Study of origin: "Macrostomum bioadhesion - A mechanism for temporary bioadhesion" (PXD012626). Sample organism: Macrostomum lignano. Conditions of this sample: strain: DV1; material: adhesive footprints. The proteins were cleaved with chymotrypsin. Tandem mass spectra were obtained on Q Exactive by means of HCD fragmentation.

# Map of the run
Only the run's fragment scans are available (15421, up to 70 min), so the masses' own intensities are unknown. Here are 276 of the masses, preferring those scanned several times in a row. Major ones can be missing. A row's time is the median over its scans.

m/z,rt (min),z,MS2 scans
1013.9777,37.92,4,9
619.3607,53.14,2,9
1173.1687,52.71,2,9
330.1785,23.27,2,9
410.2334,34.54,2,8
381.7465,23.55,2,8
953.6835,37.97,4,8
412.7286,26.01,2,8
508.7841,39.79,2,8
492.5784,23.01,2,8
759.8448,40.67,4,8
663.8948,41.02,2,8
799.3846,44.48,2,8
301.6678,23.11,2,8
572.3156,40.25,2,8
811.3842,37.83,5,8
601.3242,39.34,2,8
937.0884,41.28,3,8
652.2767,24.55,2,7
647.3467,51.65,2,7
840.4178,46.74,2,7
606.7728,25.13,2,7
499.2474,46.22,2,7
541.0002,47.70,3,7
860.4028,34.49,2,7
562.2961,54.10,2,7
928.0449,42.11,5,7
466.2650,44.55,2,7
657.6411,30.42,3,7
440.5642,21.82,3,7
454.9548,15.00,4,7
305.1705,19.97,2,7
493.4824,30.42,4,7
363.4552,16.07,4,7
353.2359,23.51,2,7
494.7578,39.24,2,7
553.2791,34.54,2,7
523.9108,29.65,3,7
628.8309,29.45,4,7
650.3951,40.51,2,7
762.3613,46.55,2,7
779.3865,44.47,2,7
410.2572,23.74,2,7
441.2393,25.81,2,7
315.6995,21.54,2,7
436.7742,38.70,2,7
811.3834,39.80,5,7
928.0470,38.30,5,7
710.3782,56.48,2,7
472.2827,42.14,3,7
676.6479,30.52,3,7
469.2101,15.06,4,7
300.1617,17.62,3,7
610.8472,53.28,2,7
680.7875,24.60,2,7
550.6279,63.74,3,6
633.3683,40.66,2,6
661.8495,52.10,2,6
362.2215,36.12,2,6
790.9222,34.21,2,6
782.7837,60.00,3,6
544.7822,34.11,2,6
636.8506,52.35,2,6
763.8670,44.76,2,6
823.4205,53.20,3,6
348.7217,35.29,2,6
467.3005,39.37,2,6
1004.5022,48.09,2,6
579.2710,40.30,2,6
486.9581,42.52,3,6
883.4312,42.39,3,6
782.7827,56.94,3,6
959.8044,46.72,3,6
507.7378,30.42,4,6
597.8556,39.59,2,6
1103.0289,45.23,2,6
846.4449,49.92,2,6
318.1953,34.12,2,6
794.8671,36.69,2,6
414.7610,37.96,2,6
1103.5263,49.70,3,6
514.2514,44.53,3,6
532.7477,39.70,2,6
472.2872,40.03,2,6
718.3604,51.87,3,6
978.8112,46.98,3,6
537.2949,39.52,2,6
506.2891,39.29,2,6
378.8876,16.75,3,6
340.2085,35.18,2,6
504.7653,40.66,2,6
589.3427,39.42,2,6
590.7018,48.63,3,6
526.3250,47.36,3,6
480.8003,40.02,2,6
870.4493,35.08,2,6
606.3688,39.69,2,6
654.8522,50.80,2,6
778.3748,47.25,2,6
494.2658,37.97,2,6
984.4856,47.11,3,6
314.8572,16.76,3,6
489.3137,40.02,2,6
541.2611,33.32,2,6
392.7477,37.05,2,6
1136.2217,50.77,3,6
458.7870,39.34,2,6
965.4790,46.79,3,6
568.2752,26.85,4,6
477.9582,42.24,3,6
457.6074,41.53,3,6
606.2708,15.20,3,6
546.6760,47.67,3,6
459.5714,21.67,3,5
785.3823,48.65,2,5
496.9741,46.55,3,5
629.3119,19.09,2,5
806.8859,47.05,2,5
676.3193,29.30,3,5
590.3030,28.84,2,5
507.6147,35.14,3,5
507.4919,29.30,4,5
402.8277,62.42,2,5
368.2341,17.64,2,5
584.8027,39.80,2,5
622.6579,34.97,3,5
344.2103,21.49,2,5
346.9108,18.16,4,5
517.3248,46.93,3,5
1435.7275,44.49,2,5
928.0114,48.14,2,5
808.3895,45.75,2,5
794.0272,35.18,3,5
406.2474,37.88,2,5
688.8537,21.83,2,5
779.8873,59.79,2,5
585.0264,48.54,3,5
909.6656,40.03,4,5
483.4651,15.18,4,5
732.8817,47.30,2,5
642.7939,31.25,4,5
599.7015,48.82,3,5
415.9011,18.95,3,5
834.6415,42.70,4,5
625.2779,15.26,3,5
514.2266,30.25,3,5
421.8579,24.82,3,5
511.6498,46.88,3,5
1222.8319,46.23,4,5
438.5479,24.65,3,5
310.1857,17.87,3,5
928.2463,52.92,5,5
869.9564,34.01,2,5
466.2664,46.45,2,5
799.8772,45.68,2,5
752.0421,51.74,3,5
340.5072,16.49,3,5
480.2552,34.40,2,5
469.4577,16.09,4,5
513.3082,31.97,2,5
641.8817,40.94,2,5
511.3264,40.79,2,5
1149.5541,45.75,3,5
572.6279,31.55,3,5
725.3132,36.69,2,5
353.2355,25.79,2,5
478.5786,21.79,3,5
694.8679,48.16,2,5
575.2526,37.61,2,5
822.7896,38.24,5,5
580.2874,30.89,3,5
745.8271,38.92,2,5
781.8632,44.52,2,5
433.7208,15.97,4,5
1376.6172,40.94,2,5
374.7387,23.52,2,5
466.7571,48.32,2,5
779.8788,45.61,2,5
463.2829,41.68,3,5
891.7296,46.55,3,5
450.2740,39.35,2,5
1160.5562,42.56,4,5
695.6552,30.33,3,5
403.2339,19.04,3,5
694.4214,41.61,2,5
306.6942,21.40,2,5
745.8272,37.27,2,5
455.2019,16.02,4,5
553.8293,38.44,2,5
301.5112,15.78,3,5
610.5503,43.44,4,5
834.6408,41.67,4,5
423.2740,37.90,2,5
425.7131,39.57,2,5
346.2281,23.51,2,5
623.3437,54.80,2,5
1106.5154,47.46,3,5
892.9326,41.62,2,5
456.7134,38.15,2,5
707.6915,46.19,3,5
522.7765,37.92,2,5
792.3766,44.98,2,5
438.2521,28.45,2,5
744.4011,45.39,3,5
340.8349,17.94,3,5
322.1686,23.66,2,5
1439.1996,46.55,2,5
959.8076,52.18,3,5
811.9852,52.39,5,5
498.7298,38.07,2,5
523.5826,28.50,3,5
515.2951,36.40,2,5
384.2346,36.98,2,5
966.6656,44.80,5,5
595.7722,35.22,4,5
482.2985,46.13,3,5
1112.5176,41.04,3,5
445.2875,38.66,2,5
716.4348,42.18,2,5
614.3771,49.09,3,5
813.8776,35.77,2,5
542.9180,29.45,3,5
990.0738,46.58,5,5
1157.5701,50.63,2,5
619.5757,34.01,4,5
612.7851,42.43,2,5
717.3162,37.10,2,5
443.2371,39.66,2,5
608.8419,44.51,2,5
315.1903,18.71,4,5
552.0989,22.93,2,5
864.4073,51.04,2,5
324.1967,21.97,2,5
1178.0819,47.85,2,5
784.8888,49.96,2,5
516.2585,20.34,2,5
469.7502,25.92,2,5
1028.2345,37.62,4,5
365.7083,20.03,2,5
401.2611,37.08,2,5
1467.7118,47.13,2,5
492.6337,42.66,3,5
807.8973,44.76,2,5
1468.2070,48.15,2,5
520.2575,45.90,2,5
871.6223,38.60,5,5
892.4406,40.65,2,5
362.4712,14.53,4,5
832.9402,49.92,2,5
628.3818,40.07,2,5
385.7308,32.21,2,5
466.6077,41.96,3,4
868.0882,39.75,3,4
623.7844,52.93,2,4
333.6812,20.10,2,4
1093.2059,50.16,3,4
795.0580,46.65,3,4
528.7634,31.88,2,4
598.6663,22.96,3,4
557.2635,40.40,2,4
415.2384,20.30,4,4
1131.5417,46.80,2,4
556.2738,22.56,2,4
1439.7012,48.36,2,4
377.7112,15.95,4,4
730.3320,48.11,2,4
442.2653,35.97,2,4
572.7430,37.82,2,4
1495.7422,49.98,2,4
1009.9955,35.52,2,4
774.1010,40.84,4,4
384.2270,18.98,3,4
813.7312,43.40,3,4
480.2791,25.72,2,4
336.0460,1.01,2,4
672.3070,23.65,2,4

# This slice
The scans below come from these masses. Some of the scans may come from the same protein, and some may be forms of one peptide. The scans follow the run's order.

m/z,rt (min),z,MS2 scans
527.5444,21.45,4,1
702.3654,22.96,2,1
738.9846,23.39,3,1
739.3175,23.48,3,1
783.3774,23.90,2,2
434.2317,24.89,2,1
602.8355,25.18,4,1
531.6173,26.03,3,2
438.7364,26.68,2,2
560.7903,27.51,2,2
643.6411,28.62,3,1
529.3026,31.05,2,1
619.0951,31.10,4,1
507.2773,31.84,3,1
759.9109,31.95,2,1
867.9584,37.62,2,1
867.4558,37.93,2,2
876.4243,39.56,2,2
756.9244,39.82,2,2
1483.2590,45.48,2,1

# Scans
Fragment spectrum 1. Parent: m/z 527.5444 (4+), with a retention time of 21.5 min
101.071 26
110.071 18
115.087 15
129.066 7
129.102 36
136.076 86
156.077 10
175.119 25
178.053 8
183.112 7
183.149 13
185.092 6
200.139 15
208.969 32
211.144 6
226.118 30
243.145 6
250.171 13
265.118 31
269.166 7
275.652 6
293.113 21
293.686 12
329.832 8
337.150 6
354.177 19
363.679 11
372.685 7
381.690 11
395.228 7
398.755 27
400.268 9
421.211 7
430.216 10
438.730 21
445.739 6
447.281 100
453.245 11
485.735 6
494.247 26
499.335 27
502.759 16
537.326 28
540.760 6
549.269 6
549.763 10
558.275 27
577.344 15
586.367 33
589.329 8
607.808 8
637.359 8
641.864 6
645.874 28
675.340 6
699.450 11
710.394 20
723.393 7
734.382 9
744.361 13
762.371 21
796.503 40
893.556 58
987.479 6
Match: RKESSSSPQQVPPISPVKR
ID confidence: firm
Close rivals: none found
Source protein: VWFD domain-containing protein (A0A1I8IM20)
What each peak is: 175.119 [y1] | 499.335 [y4] | 250.171 [y4++] | 586.367 [y5] | 293.686 [y5++] | 699.450 [y6] | 796.503 [y7] | 398.755 [y7++] | 893.556 [y8] | 447.281 [y8++] | 675.340 [b6] | 762.371 [b7] | 381.690 [b7++] | 430.216 [b8++] | 987.479 [b9] | 494.247 [b9++] | 329.832 [b9+++] | 558.275 [b10++] | 607.808 [b11++] | 744.361 [b7-H2O] | 372.685 [b7-H2O++] | 421.211 [b8-H2O++] | 485.735 [b9-NH3++] | 549.269 [b10-H2O++] | 549.763 [b10-NH3++] | 734.382 [a7] | 183.149 [internal PI-CO] | 185.092 [internal SP] | 211.144 [internal PI] | 226.118 [internal PQ] | 354.177 [internal PQQ] | 395.228 [internal PPIS] | 453.245 [internal PQQV] | 101.071 [imm Q]

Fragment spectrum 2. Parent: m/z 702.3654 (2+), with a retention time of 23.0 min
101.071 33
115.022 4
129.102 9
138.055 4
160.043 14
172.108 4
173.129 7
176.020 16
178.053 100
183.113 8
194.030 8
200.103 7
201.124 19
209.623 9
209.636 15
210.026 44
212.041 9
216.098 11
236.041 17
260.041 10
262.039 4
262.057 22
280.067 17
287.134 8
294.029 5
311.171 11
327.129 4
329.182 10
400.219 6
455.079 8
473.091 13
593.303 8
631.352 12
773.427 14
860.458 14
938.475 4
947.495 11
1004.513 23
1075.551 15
Match: LSQAGSSAAGGRASAL
ID confidence: good
Close rivals: none found
Source protein: Sm domain-containing protein (BOX15_Mlig003684g1, A0A267EZA0)
What each peak is: 631.352 [y7] | 773.427 [y9] | 860.458 [y10] | 947.495 [y11] | 1004.513 [y12] | 1075.551 [y13] | 201.124 [b2] | 329.182 [b3] | 400.219 [b4] | 593.303 [y14-H2O++] | 183.113 [b2-H2O] | 311.171 [b3-H2O] | 173.129 [a2] | 200.103 [internal AAG] | 216.098 [internal AGS] | 287.134 [internal SQA] | 101.071 [imm Q]

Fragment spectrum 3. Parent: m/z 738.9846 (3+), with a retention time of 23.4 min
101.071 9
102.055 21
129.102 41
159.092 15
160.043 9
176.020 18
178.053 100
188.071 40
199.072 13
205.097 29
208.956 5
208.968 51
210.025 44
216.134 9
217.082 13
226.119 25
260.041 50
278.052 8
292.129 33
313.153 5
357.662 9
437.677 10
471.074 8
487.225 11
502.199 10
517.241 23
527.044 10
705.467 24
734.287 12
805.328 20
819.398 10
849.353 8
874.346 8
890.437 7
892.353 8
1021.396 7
Match: RTGGDSC[Carbamidomethyl]ASEESSASKSPQSW isolated at M+1
ID confidence: firm
Close rivals: none found
Source protein: SCO-spondin (BOX15_Mlig000138g1, A0A267FNX5)
What each peak is: 205.097 [y1] | 292.129 [y2] | 517.241 [y4] | 819.398 [y7] | 890.437 [y8] | 487.225 [b5] | 734.287 [b7] | 805.328 [b8] | 892.353 [b9] | 1021.396 [b10] | 849.353 [b17++] | 874.346 [b9-H2O] | 437.677 [b9-H2O++] | 502.199 [b10-H2O++] | 313.153 [internal SPQ] | 101.071 [imm Q] | 102.055 [imm E] | 159.092 [imm W]

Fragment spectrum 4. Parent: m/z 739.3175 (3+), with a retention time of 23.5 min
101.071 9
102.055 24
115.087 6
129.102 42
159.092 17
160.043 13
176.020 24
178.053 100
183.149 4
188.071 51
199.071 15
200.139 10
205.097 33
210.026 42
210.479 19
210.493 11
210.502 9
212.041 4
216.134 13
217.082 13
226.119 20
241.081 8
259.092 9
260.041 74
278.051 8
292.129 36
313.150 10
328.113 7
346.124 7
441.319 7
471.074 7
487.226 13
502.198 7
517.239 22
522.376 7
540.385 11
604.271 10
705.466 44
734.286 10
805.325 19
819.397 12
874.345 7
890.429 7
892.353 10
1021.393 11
Match: RTGGDSC[Carbamidomethyl]ASEESSASKSPQSW isolated at M+2
ID confidence: firm
Close rivals: none found
Source protein: SCO-spondin (BOX15_Mlig000138g1, A0A267FNX5)
What each peak is: 205.097 [y1] | 292.129 [y2] | 517.239 [y4] | 604.271 [y5] | 819.397 [y7] | 890.429 [y8] | 487.226 [b5] | 734.286 [b7] | 805.325 [b8] | 892.353 [b9] | 1021.393 [b10] | 874.345 [b9-H2O] | 502.198 [b10-H2O++] | 313.150 [internal SPQ] | 328.113 [internal SEE-H2O] | 346.124 [internal SEE] | 101.071 [imm Q] | 102.055 [imm E] | 159.092 [imm W]

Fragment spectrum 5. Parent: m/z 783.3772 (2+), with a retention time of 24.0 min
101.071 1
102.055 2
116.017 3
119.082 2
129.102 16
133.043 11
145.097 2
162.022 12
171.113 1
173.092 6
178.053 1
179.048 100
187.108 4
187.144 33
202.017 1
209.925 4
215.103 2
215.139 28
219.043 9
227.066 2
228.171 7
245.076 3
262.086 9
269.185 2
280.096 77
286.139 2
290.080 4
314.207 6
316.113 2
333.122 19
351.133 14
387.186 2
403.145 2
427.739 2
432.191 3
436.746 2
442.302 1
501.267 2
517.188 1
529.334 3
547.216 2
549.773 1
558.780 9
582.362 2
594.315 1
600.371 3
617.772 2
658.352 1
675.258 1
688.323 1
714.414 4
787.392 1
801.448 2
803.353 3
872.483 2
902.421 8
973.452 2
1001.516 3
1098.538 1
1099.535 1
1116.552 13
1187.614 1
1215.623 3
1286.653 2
Match: TLVKSANSAEDVATC[Carbamidomethyl]
ID confidence: firm
Close rivals: none found
Source protein: SCO-spondin (BOX15_Mlig000138g1, A0A267FNX5)
What each peak is: 179.048 [y1] | 280.096 [y2] | 351.133 [y3] | 215.139 [b2] | 314.207 [b3] | 442.302 [b4] | 529.334 [b5] | 600.371 [b6] | 714.414 [b7] | 801.448 [b8] | 872.483 [b9] | 436.746 [b9++] | 1001.516 [b10] | 501.267 [b10++] | 1116.552 [b11] | 558.780 [b11++] | 1215.623 [b12] | 1286.653 [b13] | 262.086 [y2-H2O] | 333.122 [y3-H2O] | 432.191 [y4-H2O] | 547.216 [y5-H2O] | 617.772 [y12-H2O++] | 582.362 [b6-H2O] | 427.739 [b9-H2O++] | 1098.538 [b11-H2O] | 1099.535 [b11-NH3] | 549.773 [b11-H2O++] | 187.144 [a2] | 145.097 [internal AT-CO] | 171.113 [internal VA] | 173.092 [internal AT] | 187.108 [internal DV-CO] | 215.103 [internal DV] | 227.066 [internal ED-H2O] | 228.171 [internal VK] | 245.076 [internal ED] | 286.139 [internal DVA] | 316.113 [internal AED] | 387.186 [internal DVAT] | 403.145 [internal SAED] | 102.055 [imm E] | 133.043 [imm C(cam)]

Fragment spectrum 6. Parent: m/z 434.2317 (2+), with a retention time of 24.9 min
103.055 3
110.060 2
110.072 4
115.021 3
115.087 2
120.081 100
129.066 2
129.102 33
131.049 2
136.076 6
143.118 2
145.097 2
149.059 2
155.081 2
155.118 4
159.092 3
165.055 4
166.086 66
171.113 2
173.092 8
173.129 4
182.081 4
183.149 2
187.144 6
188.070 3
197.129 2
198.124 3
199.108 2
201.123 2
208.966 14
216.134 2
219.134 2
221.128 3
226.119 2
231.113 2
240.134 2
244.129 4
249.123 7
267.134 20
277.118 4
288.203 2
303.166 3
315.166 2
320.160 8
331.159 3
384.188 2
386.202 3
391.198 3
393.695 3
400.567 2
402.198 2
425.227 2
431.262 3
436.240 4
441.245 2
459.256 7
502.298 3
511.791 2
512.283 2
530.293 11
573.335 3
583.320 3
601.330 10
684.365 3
Match: KSSGVAATF
ID confidence: firm
Close rivals: none found
Source protein: a variant or close relative of SCO-spondin (BOX15_Mlig000138g1, A0A267FNX5)
What each peak is: 166.086 [y1] | 267.134 [y2] | 216.134 [b2] | 303.166 [b3] | 459.256 [b5] | 530.293 [b6] | 601.330 [b7] | 249.123 [y2-H2O] | 320.160 [y3-H2O] | 391.198 [y4-H2O] | 198.124 [b2-H2O] | 199.108 [b2-NH3] | 441.245 [b5-H2O] | 221.128 [b5-H2O++] | 512.283 [b6-H2O] | 583.320 [b7-H2O] | 684.365 [b8-H2O] | 431.262 [a5] | 502.298 [a6] | 573.335 [a7] | 425.227 [prec-H2O++] | 143.118 [internal VA-CO] | 145.097 [internal AT-CO] | 155.081 [internal AT-H2O] | 171.113 [internal VA] | 173.092 [internal AT] | 226.119 [internal SGV-H2O] | 244.129 [internal SGV] | 315.166 [internal SGVA] | 331.159 [internal SSGV] | 120.081 [imm F]

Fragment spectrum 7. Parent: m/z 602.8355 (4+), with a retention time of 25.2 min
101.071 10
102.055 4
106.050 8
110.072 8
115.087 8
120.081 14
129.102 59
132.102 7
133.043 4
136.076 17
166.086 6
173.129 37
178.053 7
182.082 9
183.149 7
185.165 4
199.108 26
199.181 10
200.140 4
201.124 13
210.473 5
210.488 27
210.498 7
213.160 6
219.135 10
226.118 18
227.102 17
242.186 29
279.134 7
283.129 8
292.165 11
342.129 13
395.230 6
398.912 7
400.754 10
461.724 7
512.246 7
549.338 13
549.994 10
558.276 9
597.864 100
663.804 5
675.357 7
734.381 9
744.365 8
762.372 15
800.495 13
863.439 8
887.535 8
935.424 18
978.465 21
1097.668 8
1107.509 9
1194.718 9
Compared with scan 1, this peptide measures about 301.16 Da heavier. Shared peaks include scan 1's b7 and b10++. Moved by the same mass, divided by the ion's charge: scan 1's y4 to 800.495 (y7 here), y4++ to 400.754 (y7++ here), y5 to 887.535 (y8 here), y7 to 1097.668 (y10 here), y7++ to 549.338 (y10++ here).
Match: RKESSSSPQQVPPISPVKRSTL
ID confidence: good
Close rivals: none found
Source protein: VWFD domain-containing protein (A0A1I8IM20)
What each peak is: 132.102 [y1] | 800.495 [y7] | 400.754 [y7++] | 887.535 [y8] | 1097.668 [y10] | 549.338 [y10++] | 1194.718 [y11] | 597.864 [y11++] | 398.912 [y11+++] | 762.372 [b7] | 558.276 [b10++] | 744.365 [b7-H2O] | 734.381 [a7] | 395.230 [internal PPIS] | 101.071 [imm Q] | 102.055 [imm E]

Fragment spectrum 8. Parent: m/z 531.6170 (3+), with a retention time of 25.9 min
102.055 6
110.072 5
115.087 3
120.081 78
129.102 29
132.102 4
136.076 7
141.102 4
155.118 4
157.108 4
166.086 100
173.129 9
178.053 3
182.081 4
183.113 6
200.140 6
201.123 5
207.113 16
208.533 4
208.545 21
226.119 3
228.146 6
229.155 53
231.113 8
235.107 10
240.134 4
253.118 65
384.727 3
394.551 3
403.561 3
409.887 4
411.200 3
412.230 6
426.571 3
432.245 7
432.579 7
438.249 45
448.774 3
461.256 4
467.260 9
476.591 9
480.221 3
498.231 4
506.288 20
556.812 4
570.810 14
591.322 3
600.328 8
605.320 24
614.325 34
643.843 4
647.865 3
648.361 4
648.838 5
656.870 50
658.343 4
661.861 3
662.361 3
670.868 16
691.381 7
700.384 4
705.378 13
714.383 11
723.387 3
Match: RAPSVTRKDESISF
ID confidence: firm
Close rivals: none found
Source protein: SCO-spondin (BOX15_Mlig000138g1, A0A267FNX5)
What each peak is: 166.086 [y1] | 253.118 [y2] | 228.146 [b2] | 412.230 [b4] | 384.727 [b7++] | 448.774 [b8++] | 506.288 [b9++] | 570.810 [b10++] | 614.325 [b11++] | 670.868 [b12++] | 714.383 [b13++] | 235.107 [y2-H2O] | 605.320 [b11-H2O++] | 661.861 [b12-H2O++] | 662.361 [b12-NH3++] | 705.378 [b13-H2O++] | 173.129 [internal VT-CO] | 183.113 [internal VT-H2O] | 201.123 [internal VT] | 102.055 [imm E] | 120.081 [imm F]

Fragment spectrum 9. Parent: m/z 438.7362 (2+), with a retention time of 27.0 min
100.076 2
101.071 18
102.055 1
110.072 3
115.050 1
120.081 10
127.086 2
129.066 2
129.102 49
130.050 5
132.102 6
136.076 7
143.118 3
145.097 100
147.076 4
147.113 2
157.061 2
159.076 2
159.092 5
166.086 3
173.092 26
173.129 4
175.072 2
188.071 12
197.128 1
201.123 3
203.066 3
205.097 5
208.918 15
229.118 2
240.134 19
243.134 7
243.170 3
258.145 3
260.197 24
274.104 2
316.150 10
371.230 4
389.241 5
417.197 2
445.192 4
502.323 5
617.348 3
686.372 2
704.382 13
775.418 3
Match: TASDLEKL
ID confidence: firm
Close rivals: none found
Source protein: SCO-spondin (BOX15_Mlig000138g1, A0A267FNX5)
What each peak is: 132.102 [y1] | 260.197 [y2] | 389.241 [y3] | 502.323 [y4] | 617.348 [y5] | 704.382 [y6] | 775.418 [y7] | 173.092 [b2] | 243.170 [y2-NH3] | 371.230 [y3-H2O] | 686.372 [y6-H2O] | 145.097 [a2] | 159.076 [internal AS] | 175.072 [internal SD-CO] | 201.123 [internal DL-CO] | 203.066 [internal SD] | 229.118 [internal DL] | 240.134 [internal EK-H2O] | 243.134 [internal LE] | 258.145 [internal EK] | 274.104 [internal ASD] | 316.150 [internal SDL] | 445.192 [internal SDLE] | 102.055 [imm E]

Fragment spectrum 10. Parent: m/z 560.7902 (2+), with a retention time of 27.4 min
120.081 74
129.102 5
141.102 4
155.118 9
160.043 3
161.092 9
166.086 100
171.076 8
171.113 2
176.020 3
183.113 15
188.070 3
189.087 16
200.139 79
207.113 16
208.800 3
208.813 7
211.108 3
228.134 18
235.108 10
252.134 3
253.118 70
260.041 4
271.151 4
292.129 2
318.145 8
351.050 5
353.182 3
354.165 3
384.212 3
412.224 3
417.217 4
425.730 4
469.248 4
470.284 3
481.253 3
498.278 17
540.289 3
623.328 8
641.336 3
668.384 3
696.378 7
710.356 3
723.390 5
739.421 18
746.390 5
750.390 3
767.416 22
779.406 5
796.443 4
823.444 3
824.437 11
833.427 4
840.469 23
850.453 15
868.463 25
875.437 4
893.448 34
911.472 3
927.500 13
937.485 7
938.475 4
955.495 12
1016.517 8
Match: NLNRPTATSF
ID confidence: firm
Close rivals: none found
Source protein: SCO-spondin (BOX15_Mlig000138g1, A0A267FNX5)
What each peak is: 166.086 [y1] | 253.118 [y2] | 354.165 [y3] | 779.406 [y7] | 893.448 [y8] | 228.134 [b2] | 498.278 [b4] | 696.378 [b6] | 767.416 [b7] | 384.212 [b7++] | 868.463 [b8] | 955.495 [b9] | 235.108 [y2-H2O] | 875.437 [y8-H2O] | 211.108 [b2-NH3] | 481.253 [b4-NH3] | 750.390 [b7-NH3] | 850.453 [b8-H2O] | 425.730 [b8-H2O++] | 937.485 [b9-H2O] | 938.475 [b9-NH3] | 469.248 [b9-H2O++] | 200.139 [a2] | 470.284 [a4] | 668.384 [a6] | 739.421 [a7] | 840.469 [a8] | 927.500 [a9] | 161.092 [internal TS-CO] | 171.076 [internal TS-H2O] | 189.087 [internal TS] | 271.151 [internal NR] | 120.081 [imm F]

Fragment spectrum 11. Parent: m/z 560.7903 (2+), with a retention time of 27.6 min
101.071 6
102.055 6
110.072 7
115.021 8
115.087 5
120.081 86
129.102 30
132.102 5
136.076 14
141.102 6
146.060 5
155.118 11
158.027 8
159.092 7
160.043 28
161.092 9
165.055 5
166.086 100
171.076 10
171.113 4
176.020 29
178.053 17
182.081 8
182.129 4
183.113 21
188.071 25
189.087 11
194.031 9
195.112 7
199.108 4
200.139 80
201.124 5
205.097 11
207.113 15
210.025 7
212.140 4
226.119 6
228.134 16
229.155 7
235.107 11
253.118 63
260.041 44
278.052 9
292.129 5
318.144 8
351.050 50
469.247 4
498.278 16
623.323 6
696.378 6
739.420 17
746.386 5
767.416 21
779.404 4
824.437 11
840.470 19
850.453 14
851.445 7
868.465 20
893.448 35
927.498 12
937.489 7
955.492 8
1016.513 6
Same precursor as scan 10 and at about the same time. Shared peaks include that scan's b6, b7, b8, b9, y1, y2, y7 and y8.
Match: NLNRPTATSF
ID confidence: firm
Close rivals: none found
Source protein: SCO-spondin (BOX15_Mlig000138g1, A0A267FNX5)
What each peak is: 166.086 [y1] | 253.118 [y2] | 779.404 [y7] | 893.448 [y8] | 228.134 [b2] | 498.278 [b4] | 696.378 [b6] | 767.416 [b7] | 868.465 [b8] | 955.492 [b9] | 235.107 [y2-H2O] | 850.453 [b8-H2O] | 851.445 [b8-NH3] | 937.489 [b9-H2O] | 469.247 [b9-H2O++] | 200.139 [a2] | 739.420 [a7] | 840.470 [a8] | 927.498 [a9] | 161.092 [internal TS-CO] | 171.076 [internal TS-H2O] | 171.113 [internal PT-CO] | 189.087 [internal TS] | 199.108 [internal PT] | 120.081 [imm F]

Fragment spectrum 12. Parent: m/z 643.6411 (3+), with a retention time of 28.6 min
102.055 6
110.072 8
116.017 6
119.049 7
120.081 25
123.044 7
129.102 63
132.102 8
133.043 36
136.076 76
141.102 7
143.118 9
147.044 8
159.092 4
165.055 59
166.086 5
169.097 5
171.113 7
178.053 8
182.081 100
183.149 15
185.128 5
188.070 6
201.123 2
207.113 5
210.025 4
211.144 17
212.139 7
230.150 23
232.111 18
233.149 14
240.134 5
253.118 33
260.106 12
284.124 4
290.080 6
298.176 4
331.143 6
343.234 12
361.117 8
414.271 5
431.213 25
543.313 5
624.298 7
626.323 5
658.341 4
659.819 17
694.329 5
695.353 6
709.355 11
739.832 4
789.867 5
Match: TKIAEDATKC[Carbamidomethyl]EAVC[Carbamidomethyl]VAY
ID confidence: firm
Close rivals: none found
Source protein: SCO-spondin (BOX15_Mlig000138g1, A0A267FNX5)
What each peak is: 182.081 [y1] | 253.118 [y2] | 230.150 [b2] | 343.234 [b3] | 414.271 [b4] | 543.313 [b5] | 658.341 [b6] | 624.298 [b11++] | 659.819 [b12++] | 709.355 [b13++] | 212.139 [b2-H2O] | 331.143 [internal AVC[Carbamidomethyl]] | 361.117 [internal C[Carbamidomethyl]EA] | 102.055 [imm E] | 133.043 [imm C(cam)] | 136.076 [imm Y]

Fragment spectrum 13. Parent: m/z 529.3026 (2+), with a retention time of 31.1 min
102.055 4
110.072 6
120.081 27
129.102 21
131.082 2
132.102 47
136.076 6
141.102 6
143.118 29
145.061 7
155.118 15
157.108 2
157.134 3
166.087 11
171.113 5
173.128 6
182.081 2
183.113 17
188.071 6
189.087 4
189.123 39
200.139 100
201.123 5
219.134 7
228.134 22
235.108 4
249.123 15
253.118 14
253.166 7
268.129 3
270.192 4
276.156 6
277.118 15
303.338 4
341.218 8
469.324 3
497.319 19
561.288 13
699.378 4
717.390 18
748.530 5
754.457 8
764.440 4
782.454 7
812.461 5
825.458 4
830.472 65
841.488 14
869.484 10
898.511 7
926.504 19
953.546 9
Match: NLLRPSTSGL
ID confidence: good
Close rivals: none found
Source protein: SCO-spondin (BOX15_Mlig000138g1, A0A267FNX5)
What each peak is: 132.102 [y1] | 189.123 [y2] | 276.156 [y3] | 561.288 [y6] | 717.390 [y7] | 830.472 [y8] | 228.134 [b2] | 341.218 [b3] | 497.319 [b4] | 782.454 [b7] | 869.484 [b8] | 926.504 [b9] | 171.113 [y2-H2O] | 699.378 [y7-H2O] | 812.461 [y8-H2O] | 764.440 [b7-H2O] | 200.139 [a2] | 469.324 [a4] | 754.457 [a7] | 841.488 [a8] | 898.511 [a9] | 145.061 [internal SG] | 189.087 [internal ST] | 270.192 [internal LR]

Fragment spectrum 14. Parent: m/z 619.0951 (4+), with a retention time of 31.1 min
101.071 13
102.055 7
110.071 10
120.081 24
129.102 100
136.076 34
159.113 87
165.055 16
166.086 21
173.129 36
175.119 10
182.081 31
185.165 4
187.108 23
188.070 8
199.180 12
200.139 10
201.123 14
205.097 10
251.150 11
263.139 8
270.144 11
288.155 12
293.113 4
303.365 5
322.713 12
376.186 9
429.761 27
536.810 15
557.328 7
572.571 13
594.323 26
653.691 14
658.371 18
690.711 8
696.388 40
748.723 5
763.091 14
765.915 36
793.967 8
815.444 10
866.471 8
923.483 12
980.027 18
Match: SVTVKLDTVSQKDVDVDRITVR
ID confidence: firm
Close rivals: none found
Source protein: VWFD domain-containing protein (A0A1I8IM20)
What each peak is: 175.119 [y1] | 322.713 [y5++] | 429.761 [y7++] | 536.810 [y9++] | 594.323 [y10++] | 658.371 [y11++] | 765.915 [y13++] | 815.444 [y14++] | 923.483 [y16++] | 980.027 [y17++] | 653.691 [y17+++] | 696.388 [y18+++] | 763.091 [y20+++] | 572.571 [y20++++] | 187.108 [b2] | 288.155 [b3] | 270.144 [b3-H2O] | 159.113 [a2] | 173.129 [internal VT-CO] | 201.123 [internal VT] | 101.071 [imm Q]

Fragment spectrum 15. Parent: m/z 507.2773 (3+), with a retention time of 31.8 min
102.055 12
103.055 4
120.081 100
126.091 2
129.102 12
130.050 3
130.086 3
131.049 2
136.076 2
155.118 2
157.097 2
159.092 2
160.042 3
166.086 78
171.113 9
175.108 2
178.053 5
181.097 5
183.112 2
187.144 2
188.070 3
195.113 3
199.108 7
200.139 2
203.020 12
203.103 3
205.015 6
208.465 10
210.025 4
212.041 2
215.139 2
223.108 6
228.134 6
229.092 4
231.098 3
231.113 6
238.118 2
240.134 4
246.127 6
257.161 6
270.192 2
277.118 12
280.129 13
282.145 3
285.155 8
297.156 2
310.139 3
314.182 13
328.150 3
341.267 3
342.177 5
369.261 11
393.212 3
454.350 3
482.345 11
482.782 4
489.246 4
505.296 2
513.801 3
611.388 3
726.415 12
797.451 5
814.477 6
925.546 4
Match: RIVLEDAKTPTEF isolated at M+1
ID confidence: firm
Close rivals: none found
Source protein: VWFD domain-containing protein (A0A1I8IM20)
What each peak is: 166.086 [y1] | 270.192 [b2] | 369.261 [b3] | 482.345 [b4] | 611.388 [b5] | 726.415 [b6] | 797.451 [b7] | 925.546 [b8] | 513.801 [b9++] | 277.118 [y2-H2O] | 341.267 [a3] | 454.350 [a4] | 171.113 [internal TP-CO] | 181.097 [internal TP-H2O] | 199.108 [internal TP] | 200.139 [internal AK] | 203.103 [internal TE-CO] | 231.098 [internal TE] | 310.139 [internal PTE-H2O] | 328.150 [internal PTE] | 102.055 [imm E] | 120.081 [imm F]

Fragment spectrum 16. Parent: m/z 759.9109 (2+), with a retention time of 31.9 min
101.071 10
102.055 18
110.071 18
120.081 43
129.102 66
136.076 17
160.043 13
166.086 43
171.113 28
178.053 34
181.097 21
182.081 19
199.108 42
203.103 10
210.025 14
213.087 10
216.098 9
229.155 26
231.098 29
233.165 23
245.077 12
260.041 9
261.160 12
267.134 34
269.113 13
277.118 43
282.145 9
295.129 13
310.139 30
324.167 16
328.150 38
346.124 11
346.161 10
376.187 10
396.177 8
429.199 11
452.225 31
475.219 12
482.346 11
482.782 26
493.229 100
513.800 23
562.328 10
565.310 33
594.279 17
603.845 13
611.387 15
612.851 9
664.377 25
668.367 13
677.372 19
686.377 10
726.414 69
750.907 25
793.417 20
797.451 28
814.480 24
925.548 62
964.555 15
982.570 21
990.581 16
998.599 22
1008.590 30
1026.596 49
Match: RIVLEDAKTPTEF
ID confidence: firm
Close rivals: none found
Source protein: VWFD domain-containing protein (A0A1I8IM20)
What each peak is: 166.086 [y1] | 295.129 [y2] | 396.177 [y3] | 493.229 [y4] | 594.279 [y5] | 482.346 [b4] | 611.387 [b5] | 726.414 [b6] | 797.451 [b7] | 925.548 [b8] | 1026.596 [b9] | 513.800 [b9++] | 562.328 [b10++] | 612.851 [b11++] | 677.372 [b12++] | 277.118 [y2-H2O] | 475.219 [y4-H2O] | 1008.590 [b9-H2O] | 603.845 [b11-H2O++] | 668.367 [b12-H2O++] | 998.599 [a9] | 750.907 [prec-H2O++] | 171.113 [internal TP-CO] | 181.097 [internal TP-H2O] | 199.108 [internal TP] | 203.103 [internal TE-CO] | 213.087 [internal TE-H2O] | 231.098 [internal TE] | 245.077 [internal ED] | 310.139 [internal PTE-H2O] | 328.150 [internal PTE] | 429.199 [internal LEDA] | 102.055 [imm E] | 120.081 [imm F]

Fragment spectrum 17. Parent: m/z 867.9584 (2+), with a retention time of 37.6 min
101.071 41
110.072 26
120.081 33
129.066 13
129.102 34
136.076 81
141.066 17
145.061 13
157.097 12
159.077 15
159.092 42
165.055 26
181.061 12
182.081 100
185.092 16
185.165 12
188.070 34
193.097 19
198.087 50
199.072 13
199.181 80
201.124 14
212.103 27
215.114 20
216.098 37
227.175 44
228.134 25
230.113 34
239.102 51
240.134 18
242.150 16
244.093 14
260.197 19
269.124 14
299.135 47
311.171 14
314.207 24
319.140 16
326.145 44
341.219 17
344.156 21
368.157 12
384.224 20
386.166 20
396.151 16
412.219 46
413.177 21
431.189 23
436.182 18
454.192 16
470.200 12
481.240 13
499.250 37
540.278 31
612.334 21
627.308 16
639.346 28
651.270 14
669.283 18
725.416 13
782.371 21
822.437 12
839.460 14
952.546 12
Match: IISPSNIQVIGGTQSGY isolated at M+1
ID confidence: firm
Close rivals: none found
Source protein: SCO-spondin (BOX15_Mlig000138g1, A0A267FNX5)
What each peak is: 182.081 [y1] | 239.102 [y2] | 454.192 [y4] | 669.283 [y7] | 782.371 [y8] | 227.175 [b2] | 314.207 [b3] | 612.334 [b6] | 725.416 [b7] | 952.546 [b9] | 436.182 [y4-H2O] | 651.270 [y7-H2O] | 199.181 [a2] | 198.087 [internal GGT-H2O] | 216.098 [internal GGT] | 228.134 [internal IGG] | 299.135 [internal PSN] | 341.219 [internal IQV] | 344.156 [internal GGTQ] | 386.166 [internal SPSN] | 412.219 [internal PSNI] | 540.278 [internal PSNIQ] | 639.346 [internal PSNIQV] | 101.071 [imm Q] | 136.076 [imm Y]

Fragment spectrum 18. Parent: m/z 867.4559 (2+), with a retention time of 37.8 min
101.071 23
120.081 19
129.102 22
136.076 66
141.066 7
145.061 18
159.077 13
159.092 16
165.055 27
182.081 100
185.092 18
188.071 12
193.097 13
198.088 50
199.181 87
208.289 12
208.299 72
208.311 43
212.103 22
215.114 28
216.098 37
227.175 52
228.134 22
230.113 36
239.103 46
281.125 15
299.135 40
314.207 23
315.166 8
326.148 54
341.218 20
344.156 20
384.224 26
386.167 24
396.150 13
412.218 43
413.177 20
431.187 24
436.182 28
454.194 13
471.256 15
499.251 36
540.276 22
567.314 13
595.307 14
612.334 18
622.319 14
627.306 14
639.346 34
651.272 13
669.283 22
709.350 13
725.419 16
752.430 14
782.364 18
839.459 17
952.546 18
Match: IISPSNIQVIGGTQSGY
ID confidence: firm
Close rivals: none found
Source protein: SCO-spondin (BOX15_Mlig000138g1, A0A267FNX5)
What each peak is: 182.081 [y1] | 239.103 [y2] | 454.194 [y4] | 669.283 [y7] | 782.364 [y8] | 227.175 [b2] | 314.207 [b3] | 612.334 [b6] | 725.419 [b7] | 952.546 [b9] | 436.182 [y4-H2O] | 651.272 [y7-H2O] | 595.307 [b6-NH3] | 199.181 [a2] | 198.088 [internal GGT-H2O] | 216.098 [internal GGT] | 228.134 [internal IGG] | 281.125 [internal PSN-H2O] | 299.135 [internal PSN] | 315.166 [internal SNI] | 341.218 [internal IQV] | 344.156 [internal GGTQ] | 386.167 [internal SPSN] | 412.218 [internal PSNI] | 540.276 [internal PSNIQ] | 639.346 [internal PSNIQV] | 101.071 [imm Q] | 136.076 [imm Y]

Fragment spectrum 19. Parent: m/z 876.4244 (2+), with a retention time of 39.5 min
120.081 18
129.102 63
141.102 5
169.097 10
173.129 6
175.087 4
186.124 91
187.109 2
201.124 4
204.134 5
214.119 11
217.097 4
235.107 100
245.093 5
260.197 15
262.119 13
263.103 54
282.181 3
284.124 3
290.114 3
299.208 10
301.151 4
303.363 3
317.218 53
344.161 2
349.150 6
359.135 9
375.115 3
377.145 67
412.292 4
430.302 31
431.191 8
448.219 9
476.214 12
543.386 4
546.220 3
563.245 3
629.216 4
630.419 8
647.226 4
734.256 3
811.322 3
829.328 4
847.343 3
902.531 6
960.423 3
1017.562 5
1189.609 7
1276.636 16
Match: DFNVSGDDGSQSIIGKL
ID confidence: firm
Close rivals: none found
Source protein: SCO-spondin (BOX15_Mlig000138g1, A0A267FNX5)
What each peak is: 260.197 [y2] | 317.218 [y3] | 430.302 [y4] | 543.386 [y5] | 630.419 [y6] | 902.531 [y9] | 1017.562 [y10] | 1189.609 [y12] | 1276.636 [y13] | 263.103 [b2] | 377.145 [b3] | 476.214 [b4] | 563.245 [b5] | 299.208 [y3-H2O] | 412.292 [y4-H2O] | 245.093 [b2-H2O] | 359.135 [b3-H2O] | 546.220 [b5-NH3] | 235.107 [a2] | 349.150 [a3] | 448.219 [a4] | 169.097 [internal VS-H2O] | 173.129 [internal SI-CO] | 186.124 [internal GK] | 187.109 [internal VS] | 201.124 [internal SI] | 214.119 [internal NV] | 262.119 [internal FN] | 301.151 [internal NVS] | 375.115 [internal SGDD] | 120.081 [imm F]

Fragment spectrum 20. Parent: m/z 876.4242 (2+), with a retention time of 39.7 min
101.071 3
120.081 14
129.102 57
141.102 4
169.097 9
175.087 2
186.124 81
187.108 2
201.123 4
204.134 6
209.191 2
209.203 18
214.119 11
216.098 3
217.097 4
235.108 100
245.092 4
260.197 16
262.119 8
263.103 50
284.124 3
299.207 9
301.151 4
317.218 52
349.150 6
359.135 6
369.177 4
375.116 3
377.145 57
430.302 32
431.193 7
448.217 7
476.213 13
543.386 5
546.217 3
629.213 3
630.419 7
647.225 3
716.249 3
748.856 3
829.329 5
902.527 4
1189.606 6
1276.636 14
Same precursor as scan 19 and at about the same time. The peaks in common include scan 19's y2, y3, y4, y5, y6, y9, y12 and y13.
Match: DFNVSGDDGSQSIIGKL
ID confidence: firm
Close rivals: none found
Source protein: SCO-spondin (BOX15_Mlig000138g1, A0A267FNX5)
What each peak is: 260.197 [y2] | 317.218 [y3] | 430.302 [y4] | 543.386 [y5] | 630.419 [y6] | 902.527 [y9] | 1189.606 [y12] | 1276.636 [y13] | 263.103 [b2] | 377.145 [b3] | 476.213 [b4] | 299.207 [y3-H2O] | 245.092 [b2-H2O] | 359.135 [b3-H2O] | 546.217 [b5-NH3] | 235.108 [a2] | 349.150 [a3] | 448.217 [a4] | 169.097 [internal VS-H2O] | 186.124 [internal GK] | 187.108 [internal VS] | 201.123 [internal SI] | 214.119 [internal NV] | 216.098 [internal SQ] | 262.119 [internal FN] | 301.151 [internal NVS] | 375.116 [internal SGDD] | 101.071 [imm Q] | 120.081 [imm F]

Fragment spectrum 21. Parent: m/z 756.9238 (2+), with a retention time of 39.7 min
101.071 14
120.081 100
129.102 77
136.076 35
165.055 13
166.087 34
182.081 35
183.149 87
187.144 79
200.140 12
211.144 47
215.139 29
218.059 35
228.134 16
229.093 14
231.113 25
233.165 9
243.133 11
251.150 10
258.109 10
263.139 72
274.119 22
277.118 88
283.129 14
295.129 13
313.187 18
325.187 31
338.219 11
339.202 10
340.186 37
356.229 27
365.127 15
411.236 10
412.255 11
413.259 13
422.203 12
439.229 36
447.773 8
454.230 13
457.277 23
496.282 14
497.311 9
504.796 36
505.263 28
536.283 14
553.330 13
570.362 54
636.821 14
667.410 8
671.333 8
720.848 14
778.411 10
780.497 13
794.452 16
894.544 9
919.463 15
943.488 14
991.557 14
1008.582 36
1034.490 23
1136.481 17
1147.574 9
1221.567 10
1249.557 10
Match: TIKNLPINNPIEF
ID confidence: firm
Close rivals: none found
Source protein: SCO-spondin (BOX15_Mlig000138g1, A0A267FNX5)
What each peak is: 166.087 [y1] | 295.129 [y2] | 505.263 [y4] | 943.488 [y8] | 215.139 [b2] | 457.277 [b4] | 570.362 [b5] | 667.410 [b6] | 780.497 [b7] | 894.544 [b8] | 447.773 [b8++] | 1008.582 [b9] | 504.796 [b9++] | 277.118 [y2-H2O] | 991.557 [b9-NH3] | 496.282 [b9-NH3++] | 187.144 [a2] | 325.187 [internal NLP] | 340.186 [internal PIE] | 356.229 [internal IKN] | 439.229 [internal PINN] | 454.230 [internal NPIE] | 536.283 [internal PINNP] | 120.081 [imm F]

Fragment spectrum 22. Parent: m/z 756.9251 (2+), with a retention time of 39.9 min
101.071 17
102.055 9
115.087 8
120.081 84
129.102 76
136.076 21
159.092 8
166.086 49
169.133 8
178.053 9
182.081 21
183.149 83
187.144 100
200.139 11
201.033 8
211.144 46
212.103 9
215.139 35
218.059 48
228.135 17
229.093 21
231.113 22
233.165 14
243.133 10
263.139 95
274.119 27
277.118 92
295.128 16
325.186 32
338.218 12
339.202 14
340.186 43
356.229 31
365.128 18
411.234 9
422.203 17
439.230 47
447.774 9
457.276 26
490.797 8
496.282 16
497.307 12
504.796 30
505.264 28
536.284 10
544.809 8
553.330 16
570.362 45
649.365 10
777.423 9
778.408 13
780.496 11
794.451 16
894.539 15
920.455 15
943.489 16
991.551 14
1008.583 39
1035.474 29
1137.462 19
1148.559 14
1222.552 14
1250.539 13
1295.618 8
Same precursor as scan 21 and at about the same time. Shared peaks include that scan's b8, b8++, b9, b9++, y1, y2, y4 and y8.
Match: TIKNLPINNPIEF
ID confidence: firm
Close rivals: none found
Source protein: SCO-spondin (BOX15_Mlig000138g1, A0A267FNX5)
What each peak is: 166.086 [y1] | 295.128 [y2] | 505.264 [y4] | 943.489 [y8] | 215.139 [b2] | 457.276 [b4] | 570.362 [b5] | 780.496 [b7] | 894.539 [b8] | 447.774 [b8++] | 1008.583 [b9] | 504.796 [b9++] | 277.118 [y2-H2O] | 991.551 [b9-NH3] | 496.282 [b9-NH3++] | 544.809 [b10-NH3++] | 187.144 [a2] | 325.186 [internal NLP] | 340.186 [internal PIE] | 356.229 [internal IKN] | 439.230 [internal PINN] | 536.284 [internal PINNP] | 649.365 [internal PINNPI] | 102.055 [imm E] | 120.081 [imm F]

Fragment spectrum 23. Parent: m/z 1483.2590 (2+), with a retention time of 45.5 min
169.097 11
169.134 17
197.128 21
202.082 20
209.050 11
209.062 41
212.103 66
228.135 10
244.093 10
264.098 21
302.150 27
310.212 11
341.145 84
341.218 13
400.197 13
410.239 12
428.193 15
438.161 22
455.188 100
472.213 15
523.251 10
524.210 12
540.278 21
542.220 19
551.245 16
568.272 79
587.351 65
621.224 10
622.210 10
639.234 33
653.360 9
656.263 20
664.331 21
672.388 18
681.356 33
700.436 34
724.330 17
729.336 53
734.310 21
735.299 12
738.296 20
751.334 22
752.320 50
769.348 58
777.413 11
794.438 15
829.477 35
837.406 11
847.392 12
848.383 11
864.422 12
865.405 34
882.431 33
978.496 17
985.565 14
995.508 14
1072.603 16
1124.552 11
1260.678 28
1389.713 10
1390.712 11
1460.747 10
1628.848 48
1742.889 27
Match: SNPNENILIEVNPAAESTSGVEIGRIEL
ID confidence: firm
Close rivals: none found
Source protein: SCO-spondin (BOX15_Mlig000138g1, A0A267FNX5)
What each peak is: 587.351 [y5] | 700.436 [y6] | 829.477 [y7] | 985.565 [y9] | 1072.603 [y10] | 1260.678 [y12] | 1389.713 [y13] | 1460.747 [y14] | 1628.848 [y16] | 1742.889 [y17] | 202.082 [b2] | 542.220 [b5] | 656.263 [b6] | 769.348 [b7] | 882.431 [b8] | 995.508 [b9] | 1124.552 [b10] | 524.210 [b5-H2O] | 639.234 [b6-NH3] | 751.334 [b7-H2O] | 752.320 [b7-NH3] | 864.422 [b8-H2O] | 865.405 [b8-NH3] | 978.496 [b9-NH3] | 169.097 [internal PA] | 212.103 [internal NP] | 228.135 [internal NI] | 244.093 [internal NE] | 341.145 [internal PNE] | 341.218 [internal NIL] | 455.188 [internal NPNE] | 568.272 [internal PNENI] | 681.356 [internal PNENIL] | 1390.712 [y13 iso1]

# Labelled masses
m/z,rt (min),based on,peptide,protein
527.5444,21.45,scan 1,RKESSSSPQQVPPISPVKR,VWFD domain-containing protein (A0A1I8IM20)
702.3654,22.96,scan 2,LSQAGSSAAGGRASAL,Sm domain-containing protein (A0A267EZA0)
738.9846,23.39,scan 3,RTGGDSC[Carbamidomethyl]ASEESSASKSPQSW isolated at M+1,SCO-spondin (A0A267FNX5)
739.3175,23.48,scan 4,RTGGDSC[Carbamidomethyl]ASEESSASKSPQSW isolated at M+2,SCO-spondin (A0A267FNX5)
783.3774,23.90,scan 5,TLVKSANSAEDVATC[Carbamidomethyl],SCO-spondin (A0A267FNX5)
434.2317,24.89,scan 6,KSSGVAATF,a variant or close relative of SCO-spondin (A0A267FNX5)
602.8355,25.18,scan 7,RKESSSSPQQVPPISPVKRSTL,VWFD domain-containing protein (A0A1I8IM20)
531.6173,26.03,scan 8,RAPSVTRKDESISF,SCO-spondin (A0A267FNX5)
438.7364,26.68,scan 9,TASDLEKL,SCO-spondin (A0A267FNX5)
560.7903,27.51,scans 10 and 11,NLNRPTATSF,SCO-spondin (A0A267FNX5)
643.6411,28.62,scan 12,TKIAEDATKC[Carbamidomethyl]EAVC[Carbamidomethyl]VAY,SCO-spondin (A0A267FNX5)
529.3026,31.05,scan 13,NLLRPSTSGL,SCO-spondin (A0A267FNX5)
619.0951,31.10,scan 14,SVTVKLDTVSQKDVDVDRITVR,VWFD domain-containing protein (A0A1I8IM20)
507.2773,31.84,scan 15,RIVLEDAKTPTEF isolated at M+1,VWFD domain-containing protein (A0A1I8IM20)
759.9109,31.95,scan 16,RIVLEDAKTPTEF,VWFD domain-containing protein (A0A1I8IM20)
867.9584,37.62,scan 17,IISPSNIQVIGGTQSGY isolated at M+1,SCO-spondin (A0A267FNX5)
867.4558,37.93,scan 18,IISPSNIQVIGGTQSGY,SCO-spondin (A0A267FNX5)
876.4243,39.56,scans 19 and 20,DFNVSGDDGSQSIIGKL,SCO-spondin (A0A267FNX5)
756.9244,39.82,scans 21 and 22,TIKNLPINNPIEF,SCO-spondin (A0A267FNX5)
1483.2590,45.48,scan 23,SNPNENILIEVNPAAESTSGVEIGRIEL,SCO-spondin (A0A267FNX5)

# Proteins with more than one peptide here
- Scans 1, 7, 14, 15 and 16: 4 peptides of VWFD domain-containing protein (A0A1I8IM20). These scans cover residues 2079-2113 and 2130-2151 of its 2343 residues.
- Scans 3, 4, 5, 6, 8, 9, 10, 11, 12, 13, 17, 18, 19, 20, 21, 22 and 23: 12 peptides of SCO-spondin (BOX15_Mlig000138g1, A0A267FNX5) or of its close relatives.